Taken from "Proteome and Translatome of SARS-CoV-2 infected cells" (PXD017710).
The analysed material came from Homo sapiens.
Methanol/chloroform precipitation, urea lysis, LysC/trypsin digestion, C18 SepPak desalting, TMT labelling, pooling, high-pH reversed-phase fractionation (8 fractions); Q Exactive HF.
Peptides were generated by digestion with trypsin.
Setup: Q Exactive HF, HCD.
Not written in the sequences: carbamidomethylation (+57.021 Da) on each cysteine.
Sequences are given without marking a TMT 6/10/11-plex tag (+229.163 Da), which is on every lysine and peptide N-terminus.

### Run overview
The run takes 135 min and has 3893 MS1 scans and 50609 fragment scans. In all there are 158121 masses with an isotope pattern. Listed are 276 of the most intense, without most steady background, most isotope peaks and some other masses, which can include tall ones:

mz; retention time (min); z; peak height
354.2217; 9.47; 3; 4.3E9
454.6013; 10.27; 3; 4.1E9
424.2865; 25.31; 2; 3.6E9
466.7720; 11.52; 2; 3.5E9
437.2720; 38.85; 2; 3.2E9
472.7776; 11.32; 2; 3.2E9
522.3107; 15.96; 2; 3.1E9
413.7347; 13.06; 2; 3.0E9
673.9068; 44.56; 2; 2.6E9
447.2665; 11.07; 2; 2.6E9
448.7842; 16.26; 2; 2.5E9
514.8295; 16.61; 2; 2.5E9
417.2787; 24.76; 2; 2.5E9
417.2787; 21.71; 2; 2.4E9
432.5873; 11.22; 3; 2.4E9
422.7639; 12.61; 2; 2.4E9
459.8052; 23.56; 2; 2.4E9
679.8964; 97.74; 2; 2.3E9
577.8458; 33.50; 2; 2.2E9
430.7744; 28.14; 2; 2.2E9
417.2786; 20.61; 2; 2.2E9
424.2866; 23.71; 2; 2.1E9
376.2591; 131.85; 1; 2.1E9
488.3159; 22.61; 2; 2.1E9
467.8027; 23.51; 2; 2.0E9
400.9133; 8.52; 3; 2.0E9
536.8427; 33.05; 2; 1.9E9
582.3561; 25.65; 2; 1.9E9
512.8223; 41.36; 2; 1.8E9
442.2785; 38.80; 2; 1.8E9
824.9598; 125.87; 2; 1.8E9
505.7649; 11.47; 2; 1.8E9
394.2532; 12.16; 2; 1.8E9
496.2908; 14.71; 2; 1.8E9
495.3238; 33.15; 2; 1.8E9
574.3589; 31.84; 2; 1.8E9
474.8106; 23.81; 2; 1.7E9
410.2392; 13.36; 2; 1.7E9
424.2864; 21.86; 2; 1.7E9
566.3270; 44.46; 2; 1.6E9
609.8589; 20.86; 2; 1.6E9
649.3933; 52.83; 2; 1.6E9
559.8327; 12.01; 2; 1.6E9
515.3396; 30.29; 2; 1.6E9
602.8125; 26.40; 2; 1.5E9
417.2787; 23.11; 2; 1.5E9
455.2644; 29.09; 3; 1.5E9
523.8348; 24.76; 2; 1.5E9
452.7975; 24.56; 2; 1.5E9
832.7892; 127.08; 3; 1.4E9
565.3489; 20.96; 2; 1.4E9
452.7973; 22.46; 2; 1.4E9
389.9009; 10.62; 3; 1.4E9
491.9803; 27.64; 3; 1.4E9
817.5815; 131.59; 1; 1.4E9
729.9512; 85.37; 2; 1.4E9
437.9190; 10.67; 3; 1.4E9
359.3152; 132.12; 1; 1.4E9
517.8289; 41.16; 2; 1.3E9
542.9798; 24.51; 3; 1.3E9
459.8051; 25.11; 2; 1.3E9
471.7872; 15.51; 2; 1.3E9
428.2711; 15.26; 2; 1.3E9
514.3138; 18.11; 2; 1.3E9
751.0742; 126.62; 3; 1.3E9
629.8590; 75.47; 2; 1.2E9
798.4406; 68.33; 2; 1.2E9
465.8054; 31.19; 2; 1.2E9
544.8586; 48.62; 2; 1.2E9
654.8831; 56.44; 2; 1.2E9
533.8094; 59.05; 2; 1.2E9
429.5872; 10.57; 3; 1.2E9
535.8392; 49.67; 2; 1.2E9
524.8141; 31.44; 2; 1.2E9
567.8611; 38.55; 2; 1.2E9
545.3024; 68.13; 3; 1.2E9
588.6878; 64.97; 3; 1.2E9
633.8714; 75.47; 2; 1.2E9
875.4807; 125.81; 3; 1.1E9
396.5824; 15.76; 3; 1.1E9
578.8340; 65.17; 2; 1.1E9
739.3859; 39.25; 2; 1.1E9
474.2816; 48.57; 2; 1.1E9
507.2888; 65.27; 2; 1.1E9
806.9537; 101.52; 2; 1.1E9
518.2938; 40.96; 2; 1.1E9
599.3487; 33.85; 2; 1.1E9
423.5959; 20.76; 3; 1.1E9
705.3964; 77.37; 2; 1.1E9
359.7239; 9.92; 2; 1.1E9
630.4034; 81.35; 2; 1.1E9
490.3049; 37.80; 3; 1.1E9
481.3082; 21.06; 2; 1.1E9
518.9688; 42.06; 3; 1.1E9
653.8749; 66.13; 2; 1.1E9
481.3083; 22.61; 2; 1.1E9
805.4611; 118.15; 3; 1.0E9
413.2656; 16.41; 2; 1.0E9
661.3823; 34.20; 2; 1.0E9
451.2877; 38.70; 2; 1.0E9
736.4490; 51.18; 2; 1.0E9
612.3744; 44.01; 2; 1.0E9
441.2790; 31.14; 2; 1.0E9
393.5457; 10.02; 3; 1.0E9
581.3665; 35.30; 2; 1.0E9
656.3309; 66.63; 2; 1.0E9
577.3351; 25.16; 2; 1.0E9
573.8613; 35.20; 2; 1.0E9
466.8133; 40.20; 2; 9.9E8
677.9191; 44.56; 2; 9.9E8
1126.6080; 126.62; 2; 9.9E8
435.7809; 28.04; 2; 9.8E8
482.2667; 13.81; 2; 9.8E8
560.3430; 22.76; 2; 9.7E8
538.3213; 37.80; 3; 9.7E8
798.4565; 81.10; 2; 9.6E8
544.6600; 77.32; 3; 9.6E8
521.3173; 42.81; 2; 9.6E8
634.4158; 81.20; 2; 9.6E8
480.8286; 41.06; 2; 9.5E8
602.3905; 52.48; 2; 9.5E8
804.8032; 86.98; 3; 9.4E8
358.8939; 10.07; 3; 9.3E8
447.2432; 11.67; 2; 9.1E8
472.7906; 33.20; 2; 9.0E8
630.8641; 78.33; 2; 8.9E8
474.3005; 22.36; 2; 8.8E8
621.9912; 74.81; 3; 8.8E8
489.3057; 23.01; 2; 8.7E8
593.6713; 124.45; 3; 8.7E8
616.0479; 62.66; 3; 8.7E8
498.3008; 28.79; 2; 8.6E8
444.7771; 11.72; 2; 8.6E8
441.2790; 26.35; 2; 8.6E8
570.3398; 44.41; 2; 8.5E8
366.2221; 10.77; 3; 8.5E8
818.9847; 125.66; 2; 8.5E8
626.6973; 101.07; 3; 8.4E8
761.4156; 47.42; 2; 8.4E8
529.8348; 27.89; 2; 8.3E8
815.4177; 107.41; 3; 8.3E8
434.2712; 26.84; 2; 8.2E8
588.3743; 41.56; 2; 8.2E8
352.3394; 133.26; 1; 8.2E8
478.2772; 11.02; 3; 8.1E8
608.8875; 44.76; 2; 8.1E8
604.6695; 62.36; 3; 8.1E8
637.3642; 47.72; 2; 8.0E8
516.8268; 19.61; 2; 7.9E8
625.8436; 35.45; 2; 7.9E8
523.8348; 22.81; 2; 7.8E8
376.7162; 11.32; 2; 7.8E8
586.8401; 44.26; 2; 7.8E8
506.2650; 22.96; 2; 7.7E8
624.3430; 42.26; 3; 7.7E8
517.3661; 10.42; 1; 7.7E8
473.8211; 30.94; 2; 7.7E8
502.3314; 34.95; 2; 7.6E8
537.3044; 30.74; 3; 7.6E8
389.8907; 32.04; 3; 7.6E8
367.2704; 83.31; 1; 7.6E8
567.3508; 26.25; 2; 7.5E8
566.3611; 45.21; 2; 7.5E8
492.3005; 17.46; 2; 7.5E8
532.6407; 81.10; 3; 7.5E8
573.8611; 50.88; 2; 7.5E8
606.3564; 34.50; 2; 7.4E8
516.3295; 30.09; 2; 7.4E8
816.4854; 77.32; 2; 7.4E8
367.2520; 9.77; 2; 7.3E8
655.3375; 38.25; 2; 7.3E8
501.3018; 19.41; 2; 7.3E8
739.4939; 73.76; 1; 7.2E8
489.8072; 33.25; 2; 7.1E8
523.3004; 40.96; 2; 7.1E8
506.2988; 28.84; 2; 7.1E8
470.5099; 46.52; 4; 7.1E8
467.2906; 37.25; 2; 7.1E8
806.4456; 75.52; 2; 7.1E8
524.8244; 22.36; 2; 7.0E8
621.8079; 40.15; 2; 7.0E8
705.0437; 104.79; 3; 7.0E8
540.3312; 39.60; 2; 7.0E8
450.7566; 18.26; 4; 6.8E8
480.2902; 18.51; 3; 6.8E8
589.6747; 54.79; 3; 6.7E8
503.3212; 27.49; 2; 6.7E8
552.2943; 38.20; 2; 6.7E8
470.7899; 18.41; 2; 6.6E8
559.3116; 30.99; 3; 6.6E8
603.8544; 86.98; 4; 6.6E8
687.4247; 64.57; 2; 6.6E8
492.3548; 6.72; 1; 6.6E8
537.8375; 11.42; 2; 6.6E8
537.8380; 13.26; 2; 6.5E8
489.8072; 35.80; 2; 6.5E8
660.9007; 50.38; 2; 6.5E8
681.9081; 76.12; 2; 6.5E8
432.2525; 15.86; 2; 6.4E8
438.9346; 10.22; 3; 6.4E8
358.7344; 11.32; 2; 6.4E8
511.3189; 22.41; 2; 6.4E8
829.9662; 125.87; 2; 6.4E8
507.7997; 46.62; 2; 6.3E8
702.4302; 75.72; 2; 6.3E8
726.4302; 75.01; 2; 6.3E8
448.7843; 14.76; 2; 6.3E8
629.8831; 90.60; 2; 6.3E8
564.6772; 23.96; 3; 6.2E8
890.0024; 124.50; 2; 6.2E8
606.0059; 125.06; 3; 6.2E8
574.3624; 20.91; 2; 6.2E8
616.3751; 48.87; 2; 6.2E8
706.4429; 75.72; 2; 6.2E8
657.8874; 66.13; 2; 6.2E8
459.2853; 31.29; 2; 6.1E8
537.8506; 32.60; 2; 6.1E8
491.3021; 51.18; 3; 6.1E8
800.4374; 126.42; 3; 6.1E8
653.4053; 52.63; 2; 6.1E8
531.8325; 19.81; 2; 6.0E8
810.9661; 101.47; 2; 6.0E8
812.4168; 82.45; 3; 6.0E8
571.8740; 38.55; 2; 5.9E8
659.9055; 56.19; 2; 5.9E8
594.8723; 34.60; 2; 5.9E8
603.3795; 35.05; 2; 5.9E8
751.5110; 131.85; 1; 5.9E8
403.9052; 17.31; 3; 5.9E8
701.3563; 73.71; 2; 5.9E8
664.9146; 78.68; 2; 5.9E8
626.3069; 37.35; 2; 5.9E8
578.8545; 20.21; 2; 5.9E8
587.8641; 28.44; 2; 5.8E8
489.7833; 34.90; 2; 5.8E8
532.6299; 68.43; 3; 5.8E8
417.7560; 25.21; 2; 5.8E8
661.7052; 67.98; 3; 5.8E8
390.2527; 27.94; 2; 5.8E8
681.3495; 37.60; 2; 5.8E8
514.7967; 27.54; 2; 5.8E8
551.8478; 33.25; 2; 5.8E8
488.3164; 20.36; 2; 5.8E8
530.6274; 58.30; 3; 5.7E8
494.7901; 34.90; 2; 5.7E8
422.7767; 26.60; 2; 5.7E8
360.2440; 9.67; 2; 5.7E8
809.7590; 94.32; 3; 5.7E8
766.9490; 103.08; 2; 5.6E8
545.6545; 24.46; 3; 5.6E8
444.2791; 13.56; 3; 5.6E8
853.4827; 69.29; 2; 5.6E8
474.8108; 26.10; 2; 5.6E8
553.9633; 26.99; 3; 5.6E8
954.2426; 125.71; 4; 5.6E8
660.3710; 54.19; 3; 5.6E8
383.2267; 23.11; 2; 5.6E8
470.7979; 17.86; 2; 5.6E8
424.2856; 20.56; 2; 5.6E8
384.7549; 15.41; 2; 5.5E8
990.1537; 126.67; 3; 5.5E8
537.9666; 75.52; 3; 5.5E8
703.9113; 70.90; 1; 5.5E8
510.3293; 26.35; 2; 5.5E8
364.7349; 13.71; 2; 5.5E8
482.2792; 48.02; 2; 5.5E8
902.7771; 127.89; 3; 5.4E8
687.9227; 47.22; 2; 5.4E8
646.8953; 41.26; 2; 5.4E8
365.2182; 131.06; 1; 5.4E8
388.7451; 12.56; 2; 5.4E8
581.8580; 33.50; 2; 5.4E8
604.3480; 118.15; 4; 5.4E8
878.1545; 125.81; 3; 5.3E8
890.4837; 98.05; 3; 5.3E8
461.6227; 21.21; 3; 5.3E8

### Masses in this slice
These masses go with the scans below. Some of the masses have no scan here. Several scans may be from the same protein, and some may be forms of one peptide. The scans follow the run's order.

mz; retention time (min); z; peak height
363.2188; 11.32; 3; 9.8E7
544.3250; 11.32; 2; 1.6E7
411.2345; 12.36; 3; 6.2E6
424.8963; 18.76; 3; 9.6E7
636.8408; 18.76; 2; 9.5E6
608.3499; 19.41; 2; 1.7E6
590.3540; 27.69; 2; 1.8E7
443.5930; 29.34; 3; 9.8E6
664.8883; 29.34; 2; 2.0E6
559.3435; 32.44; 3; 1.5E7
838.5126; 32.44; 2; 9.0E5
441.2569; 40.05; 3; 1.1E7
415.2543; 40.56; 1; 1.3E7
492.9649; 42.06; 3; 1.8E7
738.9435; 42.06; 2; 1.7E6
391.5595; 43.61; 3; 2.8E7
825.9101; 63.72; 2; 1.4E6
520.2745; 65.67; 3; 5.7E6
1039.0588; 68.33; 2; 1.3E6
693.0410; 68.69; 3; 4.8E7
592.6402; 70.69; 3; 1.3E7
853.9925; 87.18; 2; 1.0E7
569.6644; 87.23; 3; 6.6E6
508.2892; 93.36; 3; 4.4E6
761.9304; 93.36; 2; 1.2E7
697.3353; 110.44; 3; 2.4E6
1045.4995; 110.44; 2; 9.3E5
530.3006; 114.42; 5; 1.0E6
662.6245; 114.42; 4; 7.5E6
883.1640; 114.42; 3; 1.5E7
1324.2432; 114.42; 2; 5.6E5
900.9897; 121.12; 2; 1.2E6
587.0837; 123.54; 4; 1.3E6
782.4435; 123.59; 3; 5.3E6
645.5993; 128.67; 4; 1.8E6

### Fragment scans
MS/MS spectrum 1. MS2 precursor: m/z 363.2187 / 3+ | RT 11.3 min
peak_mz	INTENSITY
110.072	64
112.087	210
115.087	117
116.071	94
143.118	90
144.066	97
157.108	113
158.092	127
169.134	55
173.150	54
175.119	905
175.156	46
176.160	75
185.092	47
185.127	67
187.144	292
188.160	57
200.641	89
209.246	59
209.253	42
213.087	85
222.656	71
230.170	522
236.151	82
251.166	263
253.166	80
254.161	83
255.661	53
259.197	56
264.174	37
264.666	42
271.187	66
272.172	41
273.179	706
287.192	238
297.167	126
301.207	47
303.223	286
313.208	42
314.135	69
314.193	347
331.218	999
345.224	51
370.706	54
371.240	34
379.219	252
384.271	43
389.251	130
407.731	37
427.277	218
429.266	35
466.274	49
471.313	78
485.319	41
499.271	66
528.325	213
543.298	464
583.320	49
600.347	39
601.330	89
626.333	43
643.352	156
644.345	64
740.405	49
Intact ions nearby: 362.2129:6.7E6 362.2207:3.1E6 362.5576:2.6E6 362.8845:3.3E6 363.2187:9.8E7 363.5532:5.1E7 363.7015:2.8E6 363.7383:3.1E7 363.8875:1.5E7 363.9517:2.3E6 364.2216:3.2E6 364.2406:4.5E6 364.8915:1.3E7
Ion assignments: 112.087: imm. R-NH3, 157.108: y1-H2O, 158.092: y1-NH3, 175.119: y1, 185.092: internal PD-CO, 213.087: internal PD, 222.656: y3++, 230.170: tag ion, 264.174: y4-H2O++, 264.666: y4-NH3++, 273.179: y4++, 303.223: a1, 313.208: y2-H2O, 314.135: internal PDT, 314.193: y2-NH3, 331.218: b1, 370.706: y6-NH3++, 371.240: internal TIR, 379.219: y6++, 427.277: y3-NH3, 528.325: y4-NH3, 543.298: b3, 583.320: internal PDTIR, 626.333: b4-H2O, 643.352: y5-NH3, 644.345: b4, 740.405: y6-NH3
Putative peptide: TPDTIRR, 0.98
From: Clathrin heavy chain 1 (CLTC, Q00610)

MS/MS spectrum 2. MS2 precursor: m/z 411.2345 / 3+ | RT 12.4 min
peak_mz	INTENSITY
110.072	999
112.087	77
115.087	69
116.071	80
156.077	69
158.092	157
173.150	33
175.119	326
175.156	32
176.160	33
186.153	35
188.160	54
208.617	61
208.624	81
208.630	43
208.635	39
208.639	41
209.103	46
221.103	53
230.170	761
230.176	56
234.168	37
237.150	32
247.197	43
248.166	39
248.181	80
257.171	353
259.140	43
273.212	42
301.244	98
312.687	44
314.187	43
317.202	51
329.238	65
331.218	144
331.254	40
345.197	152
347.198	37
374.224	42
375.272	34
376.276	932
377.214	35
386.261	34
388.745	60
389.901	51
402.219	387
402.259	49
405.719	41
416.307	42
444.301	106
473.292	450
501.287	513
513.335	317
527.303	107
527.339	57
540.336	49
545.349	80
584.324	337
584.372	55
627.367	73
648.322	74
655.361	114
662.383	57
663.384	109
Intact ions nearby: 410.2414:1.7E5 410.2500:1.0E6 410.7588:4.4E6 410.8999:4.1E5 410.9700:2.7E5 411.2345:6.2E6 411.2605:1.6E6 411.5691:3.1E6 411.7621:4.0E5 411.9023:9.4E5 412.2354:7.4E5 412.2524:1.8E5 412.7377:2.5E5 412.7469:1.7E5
Ion assignments: 110.072: imm. H, 209.103: internal AH, 230.170: tag ion, 257.171: y2++, 317.202: a1, 345.197: b1, 374.224: a2, 376.276: y1, 389.901: precursor-CH4SO+++, 402.219: b2, 473.292: a3, 501.287: b3, 513.335: y2, 584.324: b4-CH4SO, 584.372: y3, 648.322: b4, 655.361: b5-CH4SO
Putative peptide: DGVM[Oxidation]AHK, 0.99
From: Ubiquitin carboxyl-terminal hydrolase 9X (USP9X, Q93008) (or a close relative)

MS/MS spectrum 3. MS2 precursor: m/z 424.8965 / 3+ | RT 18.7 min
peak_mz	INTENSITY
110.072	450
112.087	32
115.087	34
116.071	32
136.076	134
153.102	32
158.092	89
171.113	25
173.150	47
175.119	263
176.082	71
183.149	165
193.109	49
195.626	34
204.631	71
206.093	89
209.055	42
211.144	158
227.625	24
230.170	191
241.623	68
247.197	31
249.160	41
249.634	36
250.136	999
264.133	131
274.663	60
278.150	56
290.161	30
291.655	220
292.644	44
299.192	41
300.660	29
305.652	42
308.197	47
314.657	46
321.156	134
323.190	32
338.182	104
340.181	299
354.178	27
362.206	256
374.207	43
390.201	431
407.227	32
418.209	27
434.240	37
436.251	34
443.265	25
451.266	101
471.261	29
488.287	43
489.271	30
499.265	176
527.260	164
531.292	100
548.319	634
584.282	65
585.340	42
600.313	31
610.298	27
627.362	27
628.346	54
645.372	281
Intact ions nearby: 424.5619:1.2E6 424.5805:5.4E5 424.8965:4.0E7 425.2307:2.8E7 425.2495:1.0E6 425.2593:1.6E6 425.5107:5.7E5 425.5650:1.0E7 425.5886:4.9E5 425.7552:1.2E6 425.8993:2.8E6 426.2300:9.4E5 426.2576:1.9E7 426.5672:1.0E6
Ion assignments: 110.072: imm. H, 112.087: imm. R-NH3, 136.076: imm. Y, 158.092: y1-NH3, 175.119: y1, 183.149: internal PL-CO, 211.144: internal PL, 230.170: tag ion, 264.133: b2++, 274.663: y4++, 305.652: b3-H2O++, 308.197: internal PPL, 314.657: b3++, 321.156: y2-NH3, 323.190: y5++, 338.182: y2, 354.178: b4-H2O++, 362.206: a1, 374.207: internal PLY, 390.201: b1, 434.240: y3-NH3, 451.266: y3, 471.261: internal PPLY, 499.265: a2, 527.260: b2, 531.292: y4-NH3, 548.319: y4, 600.313: a3, 610.298: b3-H2O, 628.346: y5-NH3, 645.372: y5
Putative peptide: CHTPPLYR, 0.99
From: Large ribosomal subunit protein eL20 (RPL18A, Q02543)

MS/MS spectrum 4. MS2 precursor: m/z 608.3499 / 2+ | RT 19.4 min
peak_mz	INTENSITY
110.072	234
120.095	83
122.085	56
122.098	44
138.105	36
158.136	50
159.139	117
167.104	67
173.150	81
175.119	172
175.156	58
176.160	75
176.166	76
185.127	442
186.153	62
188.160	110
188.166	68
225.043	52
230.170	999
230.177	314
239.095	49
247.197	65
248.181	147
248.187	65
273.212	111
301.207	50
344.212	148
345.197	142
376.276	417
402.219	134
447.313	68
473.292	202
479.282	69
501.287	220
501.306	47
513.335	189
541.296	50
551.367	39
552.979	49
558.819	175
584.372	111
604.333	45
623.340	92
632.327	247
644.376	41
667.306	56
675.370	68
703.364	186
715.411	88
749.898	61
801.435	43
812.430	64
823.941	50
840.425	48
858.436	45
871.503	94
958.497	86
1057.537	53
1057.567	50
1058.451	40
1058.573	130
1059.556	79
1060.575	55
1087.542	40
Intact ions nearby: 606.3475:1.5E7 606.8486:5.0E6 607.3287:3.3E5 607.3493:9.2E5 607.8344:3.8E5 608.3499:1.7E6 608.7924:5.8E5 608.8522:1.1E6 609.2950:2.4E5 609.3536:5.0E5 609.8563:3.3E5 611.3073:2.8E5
Compared with scan 2, this peptide measures about 16.00 Da lighter. Recurring here: scan 2's b1, b2, b3, y1, y2 and y3. Shifted by that mass: scan 2's b4 to 632.327.
Ion assignments: 110.072: imm. H, 230.170: tag ion, 345.197: b1, 376.276: y1, 402.219: b2, 473.292: a3, 501.287: b3, 513.335: y2, 584.372: y3, 604.333: a4, 632.327: b4, 675.370: a5, 703.364: b5, 715.411: y4, 812.430: a6, 840.425: b6, 871.503: y6
Putative peptide: DGVMAHK, 0.99
From: Ubiquitin carboxyl-terminal hydrolase 9X (USP9X, Q93008) (or a close relative)

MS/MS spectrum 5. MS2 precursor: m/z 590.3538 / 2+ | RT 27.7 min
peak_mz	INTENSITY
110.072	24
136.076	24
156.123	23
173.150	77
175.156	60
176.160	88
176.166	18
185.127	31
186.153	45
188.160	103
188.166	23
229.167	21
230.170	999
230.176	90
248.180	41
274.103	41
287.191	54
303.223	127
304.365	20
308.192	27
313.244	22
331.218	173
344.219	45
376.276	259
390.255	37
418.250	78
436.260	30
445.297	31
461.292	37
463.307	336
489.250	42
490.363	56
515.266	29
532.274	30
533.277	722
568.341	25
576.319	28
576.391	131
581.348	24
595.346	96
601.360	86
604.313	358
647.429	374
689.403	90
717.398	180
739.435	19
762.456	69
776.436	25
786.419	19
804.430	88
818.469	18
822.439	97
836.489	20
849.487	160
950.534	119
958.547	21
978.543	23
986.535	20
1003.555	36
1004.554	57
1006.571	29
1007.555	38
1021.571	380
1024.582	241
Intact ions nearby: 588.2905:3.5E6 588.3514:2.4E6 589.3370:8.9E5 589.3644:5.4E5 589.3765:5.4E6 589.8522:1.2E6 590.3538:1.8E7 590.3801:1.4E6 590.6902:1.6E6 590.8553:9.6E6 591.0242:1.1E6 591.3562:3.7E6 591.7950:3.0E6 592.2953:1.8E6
Ion assignments: 185.127: internal AL, 230.170: tag ion, 274.103: internal SDA, 303.223: a1, 331.218: b1, 376.276: y1, 390.255: a2, 418.250: b2, 445.297: y2-H2O, 463.307: y2, 515.266: b3-H2O, 533.277: b3, 576.319: a4, 576.391: y3, 581.348: precursor-H2O++, 604.313: b4, 647.429: y4, 689.403: a5, 717.398: b5, 762.456: y5, 776.436: a6, 786.419: b6-H2O, 804.430: b6, 849.487: y6
Putative peptide: TSDALSK, 0.99
From: B-cell receptor-associated protein 29 (BCAP29, Q9UHQ4)

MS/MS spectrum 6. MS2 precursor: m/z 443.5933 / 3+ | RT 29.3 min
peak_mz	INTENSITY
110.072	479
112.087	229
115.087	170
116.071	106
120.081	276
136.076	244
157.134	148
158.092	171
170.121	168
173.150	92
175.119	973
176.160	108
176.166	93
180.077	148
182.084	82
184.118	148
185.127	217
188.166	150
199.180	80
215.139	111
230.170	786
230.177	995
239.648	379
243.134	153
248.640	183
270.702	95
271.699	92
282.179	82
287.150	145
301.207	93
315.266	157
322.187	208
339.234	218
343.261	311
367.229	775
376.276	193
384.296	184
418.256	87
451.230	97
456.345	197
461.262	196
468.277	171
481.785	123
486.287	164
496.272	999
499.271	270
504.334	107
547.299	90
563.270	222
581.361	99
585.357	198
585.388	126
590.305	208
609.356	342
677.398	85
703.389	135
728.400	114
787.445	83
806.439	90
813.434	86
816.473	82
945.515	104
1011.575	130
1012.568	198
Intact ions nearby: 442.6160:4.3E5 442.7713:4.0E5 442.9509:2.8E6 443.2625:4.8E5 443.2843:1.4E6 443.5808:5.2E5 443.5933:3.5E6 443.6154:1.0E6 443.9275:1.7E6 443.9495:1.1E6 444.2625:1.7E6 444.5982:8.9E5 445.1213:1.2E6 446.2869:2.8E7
Ion assignments: 110.072: imm. H, 112.087: imm. R-NH3, 120.081: imm. F, 158.092: y1-NH3, 175.119: y1, 184.118: b1++, 215.139: internal EL-CO, 230.170: tag ion, 239.648: y3++, 243.134: internal EL, 248.640: b2++, 339.234: a1, 367.229: b1, 461.262: y3-NH3, 468.277: a2, 496.272: b2, 581.361: a3, 590.305: y4-NH3, 609.356: b3, 703.389: y5-NH3, 816.473: y6-NH3, 945.515: y7-NH3
Putative peptide: HELIEFRR, 0.98
From: Clathrin heavy chain 1 (CLTC, Q00610)

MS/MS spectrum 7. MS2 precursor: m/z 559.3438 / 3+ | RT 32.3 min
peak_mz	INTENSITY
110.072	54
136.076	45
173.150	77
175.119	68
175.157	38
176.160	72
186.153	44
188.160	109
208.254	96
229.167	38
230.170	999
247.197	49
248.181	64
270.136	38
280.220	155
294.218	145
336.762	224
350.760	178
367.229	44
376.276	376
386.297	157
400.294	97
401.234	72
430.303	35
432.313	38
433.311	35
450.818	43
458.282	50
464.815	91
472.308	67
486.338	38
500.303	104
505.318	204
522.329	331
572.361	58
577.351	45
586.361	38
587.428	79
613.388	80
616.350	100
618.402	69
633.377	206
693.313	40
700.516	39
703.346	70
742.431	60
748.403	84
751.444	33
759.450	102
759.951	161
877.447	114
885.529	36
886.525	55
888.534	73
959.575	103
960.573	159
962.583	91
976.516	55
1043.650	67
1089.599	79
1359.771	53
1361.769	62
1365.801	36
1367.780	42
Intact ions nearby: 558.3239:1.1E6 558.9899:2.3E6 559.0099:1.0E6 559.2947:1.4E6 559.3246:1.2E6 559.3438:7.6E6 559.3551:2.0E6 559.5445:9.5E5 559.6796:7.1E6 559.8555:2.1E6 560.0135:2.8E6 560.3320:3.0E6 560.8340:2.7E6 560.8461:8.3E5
Ion assignments: 230.170: tag ion, 294.218: b1++, 350.760: b2++, 376.276: y1, 400.294: b3++, 464.815: b4++, 505.318: y2, 522.329: b5++, 577.351: b6-H2O++, 586.361: b6++, 587.428: b1, 616.350: y3-NH3, 633.377: y3, 700.516: b2, 748.403: y4, 877.447: y5, 976.516: y6, 1043.650: b5, 1089.599: y7
Putative peptide: KLVEDQEK, 0.99
From: B-cell receptor-associated protein 29 (BCAP29, Q9UHQ4)

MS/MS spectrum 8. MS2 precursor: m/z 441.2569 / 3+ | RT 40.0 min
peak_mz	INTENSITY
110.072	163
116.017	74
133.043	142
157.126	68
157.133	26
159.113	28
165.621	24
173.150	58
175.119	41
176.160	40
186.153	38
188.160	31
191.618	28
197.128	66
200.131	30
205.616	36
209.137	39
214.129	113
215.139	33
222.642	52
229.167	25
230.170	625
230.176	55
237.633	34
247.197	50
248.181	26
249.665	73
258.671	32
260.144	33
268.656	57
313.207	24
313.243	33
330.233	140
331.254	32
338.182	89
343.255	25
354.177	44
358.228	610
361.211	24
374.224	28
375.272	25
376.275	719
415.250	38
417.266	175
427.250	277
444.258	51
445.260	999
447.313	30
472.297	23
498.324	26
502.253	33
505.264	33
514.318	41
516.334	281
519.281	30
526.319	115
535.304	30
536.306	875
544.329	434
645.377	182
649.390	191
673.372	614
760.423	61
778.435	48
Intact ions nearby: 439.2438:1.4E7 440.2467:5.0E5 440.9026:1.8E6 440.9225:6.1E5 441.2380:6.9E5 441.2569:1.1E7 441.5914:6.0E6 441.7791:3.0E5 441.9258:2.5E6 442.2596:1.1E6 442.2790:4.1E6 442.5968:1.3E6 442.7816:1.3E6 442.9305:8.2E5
Ion assignments: 133.043: imm. C(cam), 230.170: tag ion, 260.144: y2-NH3++, 268.656: y2++, 330.233: a1, 358.228: b1, 376.275: y1, 417.266: a2, 427.250: b2-H2O, 445.260: b2, 516.334: a3, 519.281: y2-NH3, 526.319: b3-H2O, 536.306: y2, 544.329: b3, 645.377: a4, 649.390: y3, 673.372: b4, 760.423: y4-H2O, 778.435: y4
Putative peptide: QSVELCK, 0.99
From: Clathrin heavy chain 1 (CLTC, Q00610) (or a close relative)

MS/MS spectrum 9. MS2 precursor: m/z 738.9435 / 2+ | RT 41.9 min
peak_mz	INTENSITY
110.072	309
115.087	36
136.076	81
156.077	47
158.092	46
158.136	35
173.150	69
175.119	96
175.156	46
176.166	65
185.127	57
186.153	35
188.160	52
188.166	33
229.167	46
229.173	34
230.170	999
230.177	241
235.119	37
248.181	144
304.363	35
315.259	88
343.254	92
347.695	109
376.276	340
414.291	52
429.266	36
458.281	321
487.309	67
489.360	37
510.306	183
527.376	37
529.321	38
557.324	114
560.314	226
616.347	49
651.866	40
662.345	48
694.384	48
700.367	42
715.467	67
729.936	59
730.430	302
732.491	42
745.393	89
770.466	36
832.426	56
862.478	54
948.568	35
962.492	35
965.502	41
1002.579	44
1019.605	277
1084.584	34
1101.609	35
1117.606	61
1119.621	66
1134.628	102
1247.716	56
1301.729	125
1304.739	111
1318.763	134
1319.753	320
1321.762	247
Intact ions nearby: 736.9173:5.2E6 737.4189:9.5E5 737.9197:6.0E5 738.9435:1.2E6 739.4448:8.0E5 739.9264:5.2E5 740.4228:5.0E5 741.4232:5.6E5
Ion assignments: 230.170: tag ion, 315.259: a1, 343.254: b1, 376.276: y1, 458.281: b2, 510.306: y7++, 529.321: b3, 616.347: b4, 715.467: y4-NH3, 729.936: precursor-H2O++, 730.430: precursor-NH3++, 732.491: y4, 745.393: b5, 832.426: b6, 948.568: y6, 1002.579: y7-NH3, 1019.605: y7, 1084.584: b8-NH3, 1101.609: b8, 1117.606: y8-NH3, 1134.628: y8
Putative peptide: LDASESLRK, 0.98
From: Clathrin heavy chain 1 (CLTC, Q00610)

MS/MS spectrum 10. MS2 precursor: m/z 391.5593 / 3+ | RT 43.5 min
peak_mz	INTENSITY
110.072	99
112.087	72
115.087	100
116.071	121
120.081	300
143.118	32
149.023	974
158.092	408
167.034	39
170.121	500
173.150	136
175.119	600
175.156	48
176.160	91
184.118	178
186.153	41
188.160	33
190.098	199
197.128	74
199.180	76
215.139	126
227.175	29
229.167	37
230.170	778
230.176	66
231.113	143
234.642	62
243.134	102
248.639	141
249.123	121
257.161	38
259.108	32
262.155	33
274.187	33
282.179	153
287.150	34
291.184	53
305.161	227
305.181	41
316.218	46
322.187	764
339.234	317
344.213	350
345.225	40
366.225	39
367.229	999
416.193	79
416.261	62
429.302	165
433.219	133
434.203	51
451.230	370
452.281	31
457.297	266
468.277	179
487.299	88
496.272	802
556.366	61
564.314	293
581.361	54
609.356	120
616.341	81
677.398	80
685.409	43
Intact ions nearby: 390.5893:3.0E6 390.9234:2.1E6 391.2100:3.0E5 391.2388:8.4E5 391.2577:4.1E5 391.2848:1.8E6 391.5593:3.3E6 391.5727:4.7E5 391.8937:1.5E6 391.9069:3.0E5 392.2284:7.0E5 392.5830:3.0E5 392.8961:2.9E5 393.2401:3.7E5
Relative to scan 6, this peptide measures about 156.10 Da lighter. The peaks in common include scan 6's b1, b1++, b2, b2++, b3 and y1.
Ion assignments: 110.072: imm. H, 112.087: imm. R-NH3, 120.081: imm. F, 158.092: y1-NH3, 175.119: y1, 184.118: b1++, 199.180: internal LI-CO, 215.139: internal EL-CO, 227.175: internal LI, 230.170: tag ion, 243.134: internal EL, 248.639: b2++, 305.161: y2-NH3, 305.181: b3++, 322.187: y2, 339.234: a1, 367.229: b1, 433.219: y3-H2O, 434.203: y3-NH3, 451.230: y3, 468.277: a2, 496.272: b2, 564.314: y4, 581.361: a3, 609.356: b3, 677.398: y5
Putative peptide: HELIEFR, 0.99
From: Clathrin heavy chain 1 (CLTC, Q00610)

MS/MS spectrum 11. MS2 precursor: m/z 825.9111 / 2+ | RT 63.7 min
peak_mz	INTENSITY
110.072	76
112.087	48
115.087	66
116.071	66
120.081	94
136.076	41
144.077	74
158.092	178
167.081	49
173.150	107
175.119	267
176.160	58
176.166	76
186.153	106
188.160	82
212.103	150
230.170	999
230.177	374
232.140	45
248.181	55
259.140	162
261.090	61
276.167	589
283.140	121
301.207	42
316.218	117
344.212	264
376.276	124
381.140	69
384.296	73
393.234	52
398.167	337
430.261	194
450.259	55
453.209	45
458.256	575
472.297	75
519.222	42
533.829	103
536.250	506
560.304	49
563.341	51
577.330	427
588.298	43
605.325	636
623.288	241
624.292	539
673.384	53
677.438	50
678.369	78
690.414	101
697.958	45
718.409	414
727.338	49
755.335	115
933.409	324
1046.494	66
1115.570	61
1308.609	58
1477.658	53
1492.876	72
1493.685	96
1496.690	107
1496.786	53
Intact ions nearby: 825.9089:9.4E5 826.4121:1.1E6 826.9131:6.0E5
Ion assignments: 112.087: imm. R-NH3, 120.081: imm. F, 158.092: y1-NH3, 175.119: y1, 212.103: internal PN, 230.170: tag ion, 259.140: y2-NH3, 261.090: internal ME, 276.167: y2, 283.140: internal PNA, 316.218: a1, 344.212: b1, 398.167: internal PNAD, 430.261: a2, 458.256: b2, 519.222: y4-NH3, 536.250: y4, 577.330: a3, 588.298: b3-NH3, 605.325: b3, 690.414: a4, 718.409: b4, 933.409: y8, 1046.494: y9, 1115.570: b8
Putative peptide: NNFLPNADMETR, 0.99
From: Ubiquitin carboxyl-terminal hydrolase 9X (USP9X, Q93008)

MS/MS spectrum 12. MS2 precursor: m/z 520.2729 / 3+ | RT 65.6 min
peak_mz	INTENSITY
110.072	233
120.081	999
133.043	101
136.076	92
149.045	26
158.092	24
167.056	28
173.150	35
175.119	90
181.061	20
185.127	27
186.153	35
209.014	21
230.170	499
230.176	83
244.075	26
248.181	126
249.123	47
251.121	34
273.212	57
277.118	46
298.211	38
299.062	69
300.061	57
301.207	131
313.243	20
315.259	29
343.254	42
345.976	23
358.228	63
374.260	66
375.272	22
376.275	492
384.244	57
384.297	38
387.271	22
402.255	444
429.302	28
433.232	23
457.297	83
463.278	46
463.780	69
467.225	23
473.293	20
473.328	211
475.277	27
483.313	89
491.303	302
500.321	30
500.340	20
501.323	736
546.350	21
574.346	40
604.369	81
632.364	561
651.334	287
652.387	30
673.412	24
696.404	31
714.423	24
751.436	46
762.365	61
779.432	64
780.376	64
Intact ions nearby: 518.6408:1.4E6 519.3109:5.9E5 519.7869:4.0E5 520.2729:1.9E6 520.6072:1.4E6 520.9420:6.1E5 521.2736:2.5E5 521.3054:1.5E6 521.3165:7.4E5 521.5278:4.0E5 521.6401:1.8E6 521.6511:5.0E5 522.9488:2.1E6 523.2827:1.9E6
Ion assignments: 120.081: imm. F, 133.043: imm. C(cam), 230.170: tag ion, 249.123: internal FE-CO, 273.212: a1, 277.118: internal FE, 301.207: b1, 374.260: a2, 376.275: y1, 384.244: b2-H2O, 402.255: b2, 473.293: y2-H2O, 473.328: a3, 483.313: b3-H2O, 491.303: y2, 501.323: b3, 604.369: a4, 632.364: b4, 651.334: y3, 751.436: a5, 762.365: y4-H2O, 779.432: b5, 780.376: y4
Putative peptide: ATVMFECDK, 0.99
From: Membrane cofactor protein (CD46, P15529)

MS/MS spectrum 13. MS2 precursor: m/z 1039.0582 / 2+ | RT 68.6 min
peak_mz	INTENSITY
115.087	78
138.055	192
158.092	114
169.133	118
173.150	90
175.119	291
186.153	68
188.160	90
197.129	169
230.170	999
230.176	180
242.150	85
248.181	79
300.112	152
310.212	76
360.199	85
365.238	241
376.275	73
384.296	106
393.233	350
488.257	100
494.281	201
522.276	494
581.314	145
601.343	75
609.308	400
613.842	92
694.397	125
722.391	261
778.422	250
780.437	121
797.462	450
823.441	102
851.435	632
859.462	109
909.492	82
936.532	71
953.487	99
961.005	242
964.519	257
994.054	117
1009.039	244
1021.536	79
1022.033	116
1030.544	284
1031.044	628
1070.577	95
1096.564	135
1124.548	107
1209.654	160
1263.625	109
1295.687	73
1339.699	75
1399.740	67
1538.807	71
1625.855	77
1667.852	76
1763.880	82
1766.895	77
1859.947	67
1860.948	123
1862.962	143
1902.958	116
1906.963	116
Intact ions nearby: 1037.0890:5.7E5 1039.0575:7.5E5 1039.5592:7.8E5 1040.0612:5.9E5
Ion assignments: 158.092: y1-NH3, 169.133: internal PV-CO, 175.119: y1, 197.129: internal PV, 230.170: tag ion, 242.150: internal LQ, 310.212: internal PVL, 360.199: y3, 365.238: a1, 393.233: b1, 488.257: y4, 494.281: a2, 522.276: b2, 581.314: a3, 601.343: y5, 609.308: b3, 613.842: y10++, 694.397: a4, 722.391: b4, 778.422: y13++, 780.437: y7-NH3, 797.462: y7, 823.441: a5, 851.435: b5, 859.462: b12++, 936.532: y8-NH3, 964.519: b6, 1030.544: precursor-NH3++, 1031.044: precursor-NH3++ M+1, 1096.564: y9-NH3, 1124.548: b7, 1209.654: y10-NH3, 1263.625: b8-NH3, 1538.807: y13-NH3, 1667.852: y14-NH3
Putative peptide: YESLELCRPVLQQGR, 0.99
From: Clathrin heavy chain 1 (CLTC, Q00610)

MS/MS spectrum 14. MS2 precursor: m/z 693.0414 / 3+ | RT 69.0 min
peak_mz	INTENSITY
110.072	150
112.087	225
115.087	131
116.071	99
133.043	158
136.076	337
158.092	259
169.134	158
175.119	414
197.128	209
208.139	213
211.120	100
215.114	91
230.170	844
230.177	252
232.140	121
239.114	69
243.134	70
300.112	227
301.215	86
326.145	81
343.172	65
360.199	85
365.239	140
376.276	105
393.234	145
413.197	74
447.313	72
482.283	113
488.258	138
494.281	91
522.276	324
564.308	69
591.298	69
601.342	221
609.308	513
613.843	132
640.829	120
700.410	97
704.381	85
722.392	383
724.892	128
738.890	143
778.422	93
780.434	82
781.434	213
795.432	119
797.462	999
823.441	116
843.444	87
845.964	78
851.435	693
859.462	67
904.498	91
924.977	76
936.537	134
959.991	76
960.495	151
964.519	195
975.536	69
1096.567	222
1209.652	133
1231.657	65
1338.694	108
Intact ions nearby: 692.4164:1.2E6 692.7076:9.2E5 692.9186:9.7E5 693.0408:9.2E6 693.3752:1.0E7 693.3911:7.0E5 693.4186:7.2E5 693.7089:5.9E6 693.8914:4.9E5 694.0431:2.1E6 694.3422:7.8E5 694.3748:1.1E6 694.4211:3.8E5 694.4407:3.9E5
The same neutral mass as scan 13, in a different charge state and at about the same time. The peaks in common include scan 13's b12++, y1, y3, y4, y5, y7, y10++ and y13++.
Ion assignments: 112.087: imm. R-NH3, 133.043: imm. C(cam), 136.076: imm. Y, 158.092: y1-NH3, 169.134: internal PV-CO, 175.119: y1, 197.128: internal PV, 215.114: y2-NH3, 230.170: tag ion, 232.140: y2, 243.134: internal LE, 343.172: y3-NH3, 360.199: y3, 365.239: a1, 393.234: b1, 488.258: y4, 494.281: a2, 522.276: b2, 591.298: b3-H2O, 601.342: y5, 609.308: b3, 613.843: y10++, 640.829: b8++, 700.410: y6, 704.381: b4-H2O, 722.392: b4, 738.890: b10++, 778.422: y13++, 780.434: y7-NH3, 795.432: b11++, 797.462: y7, 823.441: a5, 851.435: b5, 859.462: b12++, 936.537: y8-NH3, 964.519: b6, 1096.567: y9-NH3, 1209.652: y10-NH3, 1338.694: y11-NH3
Putative peptide: YESLELCRPVLQQGR, 0.99
From: Clathrin heavy chain 1 (CLTC, Q00610)

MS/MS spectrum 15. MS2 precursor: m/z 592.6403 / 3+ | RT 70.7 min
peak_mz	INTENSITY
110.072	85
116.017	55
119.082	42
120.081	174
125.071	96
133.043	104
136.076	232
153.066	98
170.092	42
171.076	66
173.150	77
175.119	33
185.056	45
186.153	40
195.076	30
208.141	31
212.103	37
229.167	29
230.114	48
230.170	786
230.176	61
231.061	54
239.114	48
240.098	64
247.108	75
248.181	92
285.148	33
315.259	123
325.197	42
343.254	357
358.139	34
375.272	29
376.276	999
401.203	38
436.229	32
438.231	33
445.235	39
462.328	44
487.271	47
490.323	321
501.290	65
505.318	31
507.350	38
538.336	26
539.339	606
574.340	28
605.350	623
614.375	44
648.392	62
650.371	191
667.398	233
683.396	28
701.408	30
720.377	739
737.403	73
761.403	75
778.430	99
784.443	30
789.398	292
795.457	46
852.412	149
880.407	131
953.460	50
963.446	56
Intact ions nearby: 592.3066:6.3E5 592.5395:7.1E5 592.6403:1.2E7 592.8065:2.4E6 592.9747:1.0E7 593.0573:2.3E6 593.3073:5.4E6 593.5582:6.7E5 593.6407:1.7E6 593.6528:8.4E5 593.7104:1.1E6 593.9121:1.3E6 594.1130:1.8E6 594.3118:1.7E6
Ion assignments: 120.081: imm. F, 133.043: imm. C(cam), 136.076: imm. Y, 212.103: internal TQ-H2O, 230.114: internal TQ, 230.170: tag ion, 231.061: internal DD, 315.259: a1, 343.254: b1, 376.276: y1, 462.328: a2, 490.323: b2, 539.339: y2, 605.350: b3, 650.371: y3-NH3, 667.398: y3, 720.377: b4, 778.430: y4-NH3, 795.457: y4, 852.412: a5, 880.407: b5, 963.446: b6-H2O
Putative peptide: LFDDCTQQYK, 0.99
From: Serine/threonine-protein phosphatase 2A 56 kDa regulatory subunit delta isoform (PPP2R5D, Q14738)

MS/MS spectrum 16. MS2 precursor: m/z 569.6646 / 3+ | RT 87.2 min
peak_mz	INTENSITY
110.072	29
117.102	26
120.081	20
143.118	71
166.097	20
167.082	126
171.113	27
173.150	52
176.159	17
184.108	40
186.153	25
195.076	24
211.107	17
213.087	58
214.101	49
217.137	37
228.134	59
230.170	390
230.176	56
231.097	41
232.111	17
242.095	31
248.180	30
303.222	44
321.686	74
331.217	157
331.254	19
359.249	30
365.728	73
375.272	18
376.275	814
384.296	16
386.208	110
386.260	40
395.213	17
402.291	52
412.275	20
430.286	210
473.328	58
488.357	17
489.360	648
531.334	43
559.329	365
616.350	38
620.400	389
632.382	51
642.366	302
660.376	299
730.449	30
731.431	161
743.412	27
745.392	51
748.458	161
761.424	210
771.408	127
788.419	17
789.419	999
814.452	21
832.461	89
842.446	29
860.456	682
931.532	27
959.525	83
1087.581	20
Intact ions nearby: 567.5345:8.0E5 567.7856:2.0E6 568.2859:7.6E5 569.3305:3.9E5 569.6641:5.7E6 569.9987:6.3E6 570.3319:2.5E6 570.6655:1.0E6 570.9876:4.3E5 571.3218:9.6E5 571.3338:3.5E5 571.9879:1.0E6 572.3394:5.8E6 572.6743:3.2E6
Ion assignments: 143.118: internal AV-CO, 171.113: internal AV, 213.087: internal ET-H2O, 228.134: internal VQ, 230.170: tag ion, 231.097: internal ET, 303.222: a1, 331.217: b1, 359.249: y1-NH3, 376.275: y1, 402.291: a2, 412.275: b2-H2O, 430.286: b2, 489.360: y2, 531.334: a3, 559.329: b3, 620.400: y3, 632.382: a4, 642.366: b4-H2O, 660.376: b4, 730.449: y4-H2O, 731.431: y4-NH3, 748.458: y4, 761.424: a5, 771.408: b5-H2O, 789.419: b5, 832.461: a6, 842.446: b6-H2O, 860.456: b6, 931.532: a7, 959.525: b7, 1087.581: b8
Putative peptide: TVETEAVQMLK, 0.99
From: Serine/threonine-protein phosphatase 2A 56 kDa regulatory subunit delta isoform (PPP2R5D, Q14738)

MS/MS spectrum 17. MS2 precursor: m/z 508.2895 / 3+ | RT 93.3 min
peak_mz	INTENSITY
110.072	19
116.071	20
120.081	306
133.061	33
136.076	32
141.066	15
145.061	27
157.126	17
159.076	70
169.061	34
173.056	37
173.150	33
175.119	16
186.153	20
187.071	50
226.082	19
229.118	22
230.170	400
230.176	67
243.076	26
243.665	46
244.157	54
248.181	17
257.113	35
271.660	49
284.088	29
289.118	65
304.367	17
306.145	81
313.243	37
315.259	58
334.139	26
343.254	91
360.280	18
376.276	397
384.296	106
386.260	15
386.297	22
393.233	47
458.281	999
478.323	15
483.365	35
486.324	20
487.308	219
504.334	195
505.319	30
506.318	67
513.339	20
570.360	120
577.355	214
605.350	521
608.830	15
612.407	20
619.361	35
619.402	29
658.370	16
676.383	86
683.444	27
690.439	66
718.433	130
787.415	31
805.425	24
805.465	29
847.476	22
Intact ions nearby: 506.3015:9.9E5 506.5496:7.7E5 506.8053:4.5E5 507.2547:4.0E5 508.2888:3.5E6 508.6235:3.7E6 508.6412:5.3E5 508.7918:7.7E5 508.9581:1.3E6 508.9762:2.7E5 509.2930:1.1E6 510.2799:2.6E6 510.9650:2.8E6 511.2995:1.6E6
Ion assignments: 120.081: imm. F, 145.061: internal GD-CO, 159.076: internal EG-CO, 169.061: internal EG-H2O, 173.056: internal GD, 187.071: internal EG, 230.170: tag ion, 244.157: y2-NH3++, 315.259: a1, 343.254: b1, 376.276: y1, 458.281: b2, 486.324: y2-H2O, 487.308: y2-NH3, 504.334: y2, 577.355: a3, 605.350: b3, 619.361: y3, 658.370: y4-H2O, 676.383: y4, 690.439: a4, 718.433: b4, 787.415: y5-H2O, 805.425: y5, 847.476: b5
Putative peptide: LDFLEGDQK, 0.99
From: Probable rRNA-processing protein EBP2 (EBNA1BP2, Q99848)

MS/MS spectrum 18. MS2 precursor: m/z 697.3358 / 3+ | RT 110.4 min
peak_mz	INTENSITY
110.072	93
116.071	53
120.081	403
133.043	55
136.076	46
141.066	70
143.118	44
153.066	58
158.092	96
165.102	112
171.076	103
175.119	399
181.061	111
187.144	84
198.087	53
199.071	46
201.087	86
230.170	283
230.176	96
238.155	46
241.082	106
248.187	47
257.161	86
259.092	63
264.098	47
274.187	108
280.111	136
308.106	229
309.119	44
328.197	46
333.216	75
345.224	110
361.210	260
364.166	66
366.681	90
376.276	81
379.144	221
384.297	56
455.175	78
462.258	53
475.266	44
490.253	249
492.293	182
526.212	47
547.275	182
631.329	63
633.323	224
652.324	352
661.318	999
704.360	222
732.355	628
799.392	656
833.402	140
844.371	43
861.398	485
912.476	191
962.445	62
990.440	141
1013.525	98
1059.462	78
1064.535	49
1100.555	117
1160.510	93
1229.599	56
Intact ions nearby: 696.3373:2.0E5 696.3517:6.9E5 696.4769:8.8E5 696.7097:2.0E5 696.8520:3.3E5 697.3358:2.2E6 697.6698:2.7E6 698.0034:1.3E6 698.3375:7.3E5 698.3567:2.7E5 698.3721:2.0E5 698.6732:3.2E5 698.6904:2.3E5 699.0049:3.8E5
Ion assignments: 120.081: imm. F, 133.043: imm. C(cam), 158.092: y1-NH3, 175.119: y1, 201.087: internal AE, 230.170: tag ion, 241.082: internal EE-H2O, 257.161: y2-NH3, 259.092: internal EE, 274.187: y2, 280.111: internal FC-CO, 308.106: internal FC, 328.197: y3-NH3, 333.216: a1, 345.224: y3, 361.210: b1, 379.144: internal CFA, 455.175: internal FCF, 462.258: a2, 475.266: y4-NH3, 490.253: b2, 492.293: y4, 526.212: internal FCFA, 547.275: b3, 633.323: a4, 652.324: y5, 661.318: b4, 704.360: a5, 732.355: b5, 799.392: y6, 833.402: a6, 844.371: b6-NH3, 861.398: b6, 912.476: y7, 962.445: a7, 990.440: b7, 1013.525: y8, 1059.462: b8-H2O, 1100.555: y9, 1160.510: b9-H2O, 1229.599: y10
Putative peptide: MEGNAEESTLFCFAVR, 0.99
From: Clathrin heavy chain 1 (CLTC, Q00610)

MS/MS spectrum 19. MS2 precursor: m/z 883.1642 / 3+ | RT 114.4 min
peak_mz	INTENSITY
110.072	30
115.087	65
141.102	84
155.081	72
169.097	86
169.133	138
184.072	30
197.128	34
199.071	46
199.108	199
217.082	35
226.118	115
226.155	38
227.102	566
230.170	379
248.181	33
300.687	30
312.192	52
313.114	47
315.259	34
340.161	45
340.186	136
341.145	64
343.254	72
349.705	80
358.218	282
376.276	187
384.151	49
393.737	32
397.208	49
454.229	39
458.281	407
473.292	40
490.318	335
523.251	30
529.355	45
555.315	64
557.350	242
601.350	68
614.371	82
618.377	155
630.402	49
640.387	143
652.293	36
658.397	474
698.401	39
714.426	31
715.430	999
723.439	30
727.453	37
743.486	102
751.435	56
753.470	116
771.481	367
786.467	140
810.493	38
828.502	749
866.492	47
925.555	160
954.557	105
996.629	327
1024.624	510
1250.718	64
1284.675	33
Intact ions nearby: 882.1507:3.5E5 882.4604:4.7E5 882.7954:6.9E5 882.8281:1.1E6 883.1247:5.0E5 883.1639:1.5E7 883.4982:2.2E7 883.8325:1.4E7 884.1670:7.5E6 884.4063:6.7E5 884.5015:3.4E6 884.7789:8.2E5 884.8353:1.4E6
Ion assignments: 141.102: internal AP-CO, 155.081: internal GP, 169.097: internal AP, 169.133: internal PV-CO, 197.128: internal PV, 199.071: internal SE-H2O, 199.108: internal PE-CO, 217.082: internal SE, 226.118: internal PQ, 227.102: internal PE, 230.170: tag ion, 315.259: a1, 340.161: internal PQN, 340.186: internal PEI, 343.254: b1, 349.705: y4-NH3++, 358.218: y4++, 376.276: y1, 393.737: y5++, 397.208: internal PEIG, 454.229: internal PEIGG, 458.281: b2, 473.292: y2-NH3, 490.318: y2, 529.355: a3, 557.350: b3, 601.350: y3-NH3, 618.377: y3, 630.402: a4, 640.387: b4-H2O, 658.397: b4, 698.401: y4-NH3, 715.430: y4, 743.486: a5, 753.470: b5-H2O, 771.481: b5, 786.467: y5, 810.493: b6-H2O, 828.502: b6, 866.492: y6-NH3, 925.555: b7, 954.557: y7, 996.629: a8, 1024.624: b8, 1250.718: b10, 1284.675: y11
Putative peptide: LDVTLGPVPEIGGSEAPAPQNK, 0.99
From: Probable rRNA-processing protein EBP2 (EBNA1BP2, Q99848)

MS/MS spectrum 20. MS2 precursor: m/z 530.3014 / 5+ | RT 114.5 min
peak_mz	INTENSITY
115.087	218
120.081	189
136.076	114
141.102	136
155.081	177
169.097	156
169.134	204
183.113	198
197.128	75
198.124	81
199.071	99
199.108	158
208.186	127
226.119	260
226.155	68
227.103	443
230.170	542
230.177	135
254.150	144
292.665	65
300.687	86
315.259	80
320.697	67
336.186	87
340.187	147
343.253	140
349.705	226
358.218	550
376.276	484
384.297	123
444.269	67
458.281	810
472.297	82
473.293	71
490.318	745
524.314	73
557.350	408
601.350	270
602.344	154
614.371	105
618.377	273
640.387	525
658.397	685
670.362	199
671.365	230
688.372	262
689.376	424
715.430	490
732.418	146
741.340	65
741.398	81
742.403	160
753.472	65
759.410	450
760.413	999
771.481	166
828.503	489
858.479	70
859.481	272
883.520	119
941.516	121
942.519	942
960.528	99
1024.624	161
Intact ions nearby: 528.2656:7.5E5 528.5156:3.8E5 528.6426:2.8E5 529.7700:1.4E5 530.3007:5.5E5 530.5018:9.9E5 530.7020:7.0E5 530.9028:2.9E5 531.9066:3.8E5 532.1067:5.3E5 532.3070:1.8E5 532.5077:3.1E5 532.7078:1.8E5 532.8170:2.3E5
Same neutral mass as scan 19, in a different charge state and at about the same time. Shared peaks include scan 19's b5, b6, b8, y1, y2, y3, y4 and y4++.
Ion assignments: 141.102: internal AP-CO, 155.081: internal GP, 169.097: internal AP, 169.134: internal PV-CO, 197.128: internal PV, 198.124: internal PQ-CO, 199.108: internal PE-CO, 226.119: internal PQ, 227.103: internal PE, 230.170: tag ion, 254.150: internal GPV, 315.259: a1, 340.187: internal PEI, 343.253: b1, 349.705: y4-NH3++, 358.218: y4++, 376.276: y1, 458.281: b2, 473.293: y2-NH3, 490.318: y2, 557.350: b3, 601.350: y3-NH3, 618.377: y3, 640.387: b4-H2O, 658.397: b4, 715.430: y4, 753.472: b5-H2O, 771.481: b5, 828.503: b6, 883.520: y6, 1024.624: b8
Putative peptide: LDVTLGPVPEIGGSEAPAPQNK, 0.99
From: Probable rRNA-processing protein EBP2 (EBNA1BP2, Q99848)

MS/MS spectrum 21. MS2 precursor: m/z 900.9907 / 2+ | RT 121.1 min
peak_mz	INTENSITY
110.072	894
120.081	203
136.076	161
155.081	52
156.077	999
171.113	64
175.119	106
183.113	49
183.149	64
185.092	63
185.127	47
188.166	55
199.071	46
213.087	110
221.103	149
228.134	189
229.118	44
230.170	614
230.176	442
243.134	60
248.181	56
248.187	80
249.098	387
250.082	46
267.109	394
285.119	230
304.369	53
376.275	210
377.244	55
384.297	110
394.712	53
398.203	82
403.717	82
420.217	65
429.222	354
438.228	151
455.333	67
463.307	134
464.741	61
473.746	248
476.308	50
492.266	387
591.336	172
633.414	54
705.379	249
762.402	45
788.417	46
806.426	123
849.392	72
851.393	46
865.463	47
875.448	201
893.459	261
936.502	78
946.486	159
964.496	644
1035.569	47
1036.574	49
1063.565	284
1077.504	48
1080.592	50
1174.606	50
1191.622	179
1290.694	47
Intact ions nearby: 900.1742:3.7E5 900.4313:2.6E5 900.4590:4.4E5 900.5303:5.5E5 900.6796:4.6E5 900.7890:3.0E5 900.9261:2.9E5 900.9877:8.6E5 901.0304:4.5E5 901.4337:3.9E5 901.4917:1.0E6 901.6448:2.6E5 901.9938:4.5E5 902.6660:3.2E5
Ion assignments: 110.072: imm. H, 120.081: imm. F, 156.077: y1, 171.113: internal AV, 228.134: internal VQ, 230.170: tag ion, 243.134: internal IE, 267.109: y2-H2O, 285.119: y2, 398.203: y3, 492.266: b2, 591.336: b3, 705.379: b4, 788.417: b5-H2O, 806.426: b5, 865.463: a6, 875.448: b6-H2O, 893.459: b6, 936.502: a7, 946.486: b7-H2O, 964.496: b7, 1035.569: a8, 1036.574: a8 M+1, 1063.565: b8, 1174.606: b9-NH3, 1191.622: b9, 1290.694: b10
Putative peptide: FDVNTSAVQVLIEH, 0.99
From: Clathrin heavy chain 1 (CLTC, Q00610)

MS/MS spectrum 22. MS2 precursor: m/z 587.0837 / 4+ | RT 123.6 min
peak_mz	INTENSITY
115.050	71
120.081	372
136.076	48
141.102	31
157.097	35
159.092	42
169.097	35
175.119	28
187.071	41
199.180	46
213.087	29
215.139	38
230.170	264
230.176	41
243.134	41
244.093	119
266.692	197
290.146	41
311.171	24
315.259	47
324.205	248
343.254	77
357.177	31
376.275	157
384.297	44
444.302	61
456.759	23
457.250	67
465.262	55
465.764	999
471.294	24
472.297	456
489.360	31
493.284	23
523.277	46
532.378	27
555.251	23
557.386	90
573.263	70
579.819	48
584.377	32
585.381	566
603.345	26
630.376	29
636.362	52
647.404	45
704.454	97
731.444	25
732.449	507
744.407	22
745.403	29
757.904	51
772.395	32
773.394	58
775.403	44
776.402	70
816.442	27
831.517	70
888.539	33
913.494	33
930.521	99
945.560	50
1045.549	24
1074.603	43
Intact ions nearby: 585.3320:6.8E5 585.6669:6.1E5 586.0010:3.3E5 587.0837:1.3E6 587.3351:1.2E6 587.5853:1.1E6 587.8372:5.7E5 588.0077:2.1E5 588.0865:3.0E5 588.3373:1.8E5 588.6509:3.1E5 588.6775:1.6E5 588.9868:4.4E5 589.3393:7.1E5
Ion assignments: 115.050: internal GG, 120.081: imm. F, 141.102: internal PA-CO, 157.097: internal VG, 169.097: internal PA, 187.071: internal GE, 213.087: internal DP, 215.139: internal EL-CO, 230.170: tag ion, 243.134: internal EL, 244.093: internal GGE, 266.692: y2++, 315.259: a1, 324.205: y3++, 343.254: b1, 357.177: internal GGEL, 376.275: y1, 444.302: a2, 456.759: y6-H2O++, 457.250: y6-NH3++, 465.764: y6++, 472.297: b2, 523.277: y7++, 532.378: y2, 555.251: internal PADDR, 557.386: a3, 579.819: y8++, 585.381: b3, 630.376: y3-NH3, 636.362: y9++, 647.404: y3, 704.454: a4, 732.449: b4, 745.403: y4-NH3, 757.904: y12++, 816.442: y5-NH3, 831.517: b5, 888.539: b6, 913.494: y6-NH3, 930.521: y6, 945.560: b7, 1045.549: y7, 1074.603: b8
Putative peptide: IELFVGGELIDPADDRK, 0.99
From: Ubiquitin carboxyl-terminal hydrolase 9X (USP9X, Q93008)

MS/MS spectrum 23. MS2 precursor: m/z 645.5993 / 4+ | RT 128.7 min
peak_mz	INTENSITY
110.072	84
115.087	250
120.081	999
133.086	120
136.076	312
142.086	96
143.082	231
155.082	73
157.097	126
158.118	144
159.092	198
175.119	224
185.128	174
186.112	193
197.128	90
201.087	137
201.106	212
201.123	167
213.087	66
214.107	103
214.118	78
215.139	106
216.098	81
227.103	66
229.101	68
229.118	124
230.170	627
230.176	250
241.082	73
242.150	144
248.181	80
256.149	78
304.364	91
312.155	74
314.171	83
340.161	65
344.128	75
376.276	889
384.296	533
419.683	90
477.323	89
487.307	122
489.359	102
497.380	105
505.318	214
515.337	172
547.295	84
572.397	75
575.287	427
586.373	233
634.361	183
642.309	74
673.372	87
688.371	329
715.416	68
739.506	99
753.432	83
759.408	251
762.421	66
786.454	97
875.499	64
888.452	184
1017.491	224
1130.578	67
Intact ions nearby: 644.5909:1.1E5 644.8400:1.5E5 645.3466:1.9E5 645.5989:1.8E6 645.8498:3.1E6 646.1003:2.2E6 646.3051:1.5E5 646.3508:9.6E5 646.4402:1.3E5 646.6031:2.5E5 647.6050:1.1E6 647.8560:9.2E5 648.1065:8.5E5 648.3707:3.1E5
Ion assignments: 120.081: imm. F, 159.092: imm. W, 230.170: tag ion, 314.171: internal ELA, 376.276: y1, 487.307: y2-H2O, 505.318: y2, 547.295: a3, 575.287: b3, 634.361: y3, 688.371: b4, 759.408: b5, 762.421: y4, 875.499: y5, 888.452: b6, 1017.491: b7, 1130.578: b8
Putative peptide: DTELAEELLQWFLQEEK, 0.99
From: Clathrin heavy chain 1 (CLTC, Q00610)

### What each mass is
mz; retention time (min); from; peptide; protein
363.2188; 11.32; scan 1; TPDTIRR; CLTC
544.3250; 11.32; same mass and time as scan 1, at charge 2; TPDTIRR; CLTC
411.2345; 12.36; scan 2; DGVM[Oxidation]AHK; USP9X (or a close relative)
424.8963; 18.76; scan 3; CHTPPLYR; RPL18A
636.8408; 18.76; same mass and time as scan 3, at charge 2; CHTPPLYR; RPL18A
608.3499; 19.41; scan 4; DGVMAHK; USP9X (or a close relative)
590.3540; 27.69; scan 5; TSDALSK; BCAP29
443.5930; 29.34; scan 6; HELIEFRR; CLTC
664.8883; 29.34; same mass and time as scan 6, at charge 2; HELIEFRR; CLTC
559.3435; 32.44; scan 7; KLVEDQEK; BCAP29
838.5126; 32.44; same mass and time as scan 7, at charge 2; KLVEDQEK; BCAP29
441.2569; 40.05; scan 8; QSVELCK; CLTC (or a close relative)
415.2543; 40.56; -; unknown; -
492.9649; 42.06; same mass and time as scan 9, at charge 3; LDASESLRK; CLTC
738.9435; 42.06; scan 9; LDASESLRK; CLTC
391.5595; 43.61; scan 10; HELIEFR; CLTC
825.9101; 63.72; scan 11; NNFLPNADMETR; USP9X
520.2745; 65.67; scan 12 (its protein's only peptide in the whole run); ATVMFECDK; CD46 (rests on one peptide)
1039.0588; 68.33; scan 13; YESLELCRPVLQQGR; CLTC
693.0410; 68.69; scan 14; YESLELCRPVLQQGR; CLTC
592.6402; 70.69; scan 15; LFDDCTQQYK; PPP2R5D
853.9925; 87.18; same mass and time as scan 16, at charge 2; TVETEAVQMLK; PPP2R5D
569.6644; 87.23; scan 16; TVETEAVQMLK; PPP2R5D
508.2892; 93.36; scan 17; LDFLEGDQK; EBNA1BP2
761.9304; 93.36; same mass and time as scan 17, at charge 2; LDFLEGDQK; EBNA1BP2
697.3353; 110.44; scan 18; MEGNAEESTLFCFAVR; CLTC
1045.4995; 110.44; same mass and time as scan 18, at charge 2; MEGNAEESTLFCFAVR; CLTC
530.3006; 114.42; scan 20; LDVTLGPVPEIGGSEAPAPQNK; EBNA1BP2
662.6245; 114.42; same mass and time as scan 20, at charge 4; LDVTLGPVPEIGGSEAPAPQNK; EBNA1BP2
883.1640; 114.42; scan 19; LDVTLGPVPEIGGSEAPAPQNK; EBNA1BP2
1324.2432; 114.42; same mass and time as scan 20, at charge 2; LDVTLGPVPEIGGSEAPAPQNK; EBNA1BP2
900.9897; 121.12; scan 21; FDVNTSAVQVLIEH; CLTC
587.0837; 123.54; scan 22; IELFVGGELIDPADDRK; USP9X
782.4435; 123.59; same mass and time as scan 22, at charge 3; IELFVGGELIDPADDRK; USP9X
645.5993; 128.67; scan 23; DTELAEELLQWFLQEEK; CLTC

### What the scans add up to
- Scans 1, 6, 8, 9, 10, 13, 14, 18, 21 and 23: 9 peptides of Clathrin heavy chain 1 (CLTC, Q00610). These scans cover residues 206-221, 394-400, 430-444, 1075-1088, 1502-1509, 1523-1529, 1546-1562 and 1613-1621 of its 1675 residues. 1 of the peptides could also come from a close relative.
- Scans 2, 4, 11 and 22: 3 peptides of Ubiquitin carboxyl-terminal hydrolase 9X (USP9X, Q93008). These scans cover residues 500-506, 932-948 and 1133-1144 of its 2554 residues. 1 of the peptides could also come from a close relative.
- Scans 5 and 7: 2 peptides of B-cell receptor-associated protein 29 (BCAP29, Q9UHQ4). These scans cover residues 179-186 and 194-200 of its 241 residues.
- Scans 15 and 16: 2 peptides of Serine/threonine-protein phosphatase 2A 56 kDa regulatory subunit delta isoform (PPP2R5D, Q14738). These scans cover residues 480-489 and 550-560 of its 602 residues.
- Scans 17, 19 and 20: 2 peptides of Probable rRNA-processing protein EBP2 (EBNA1BP2, Q99848). These scans cover residues 70-91 and 210-218 of its 306 residues.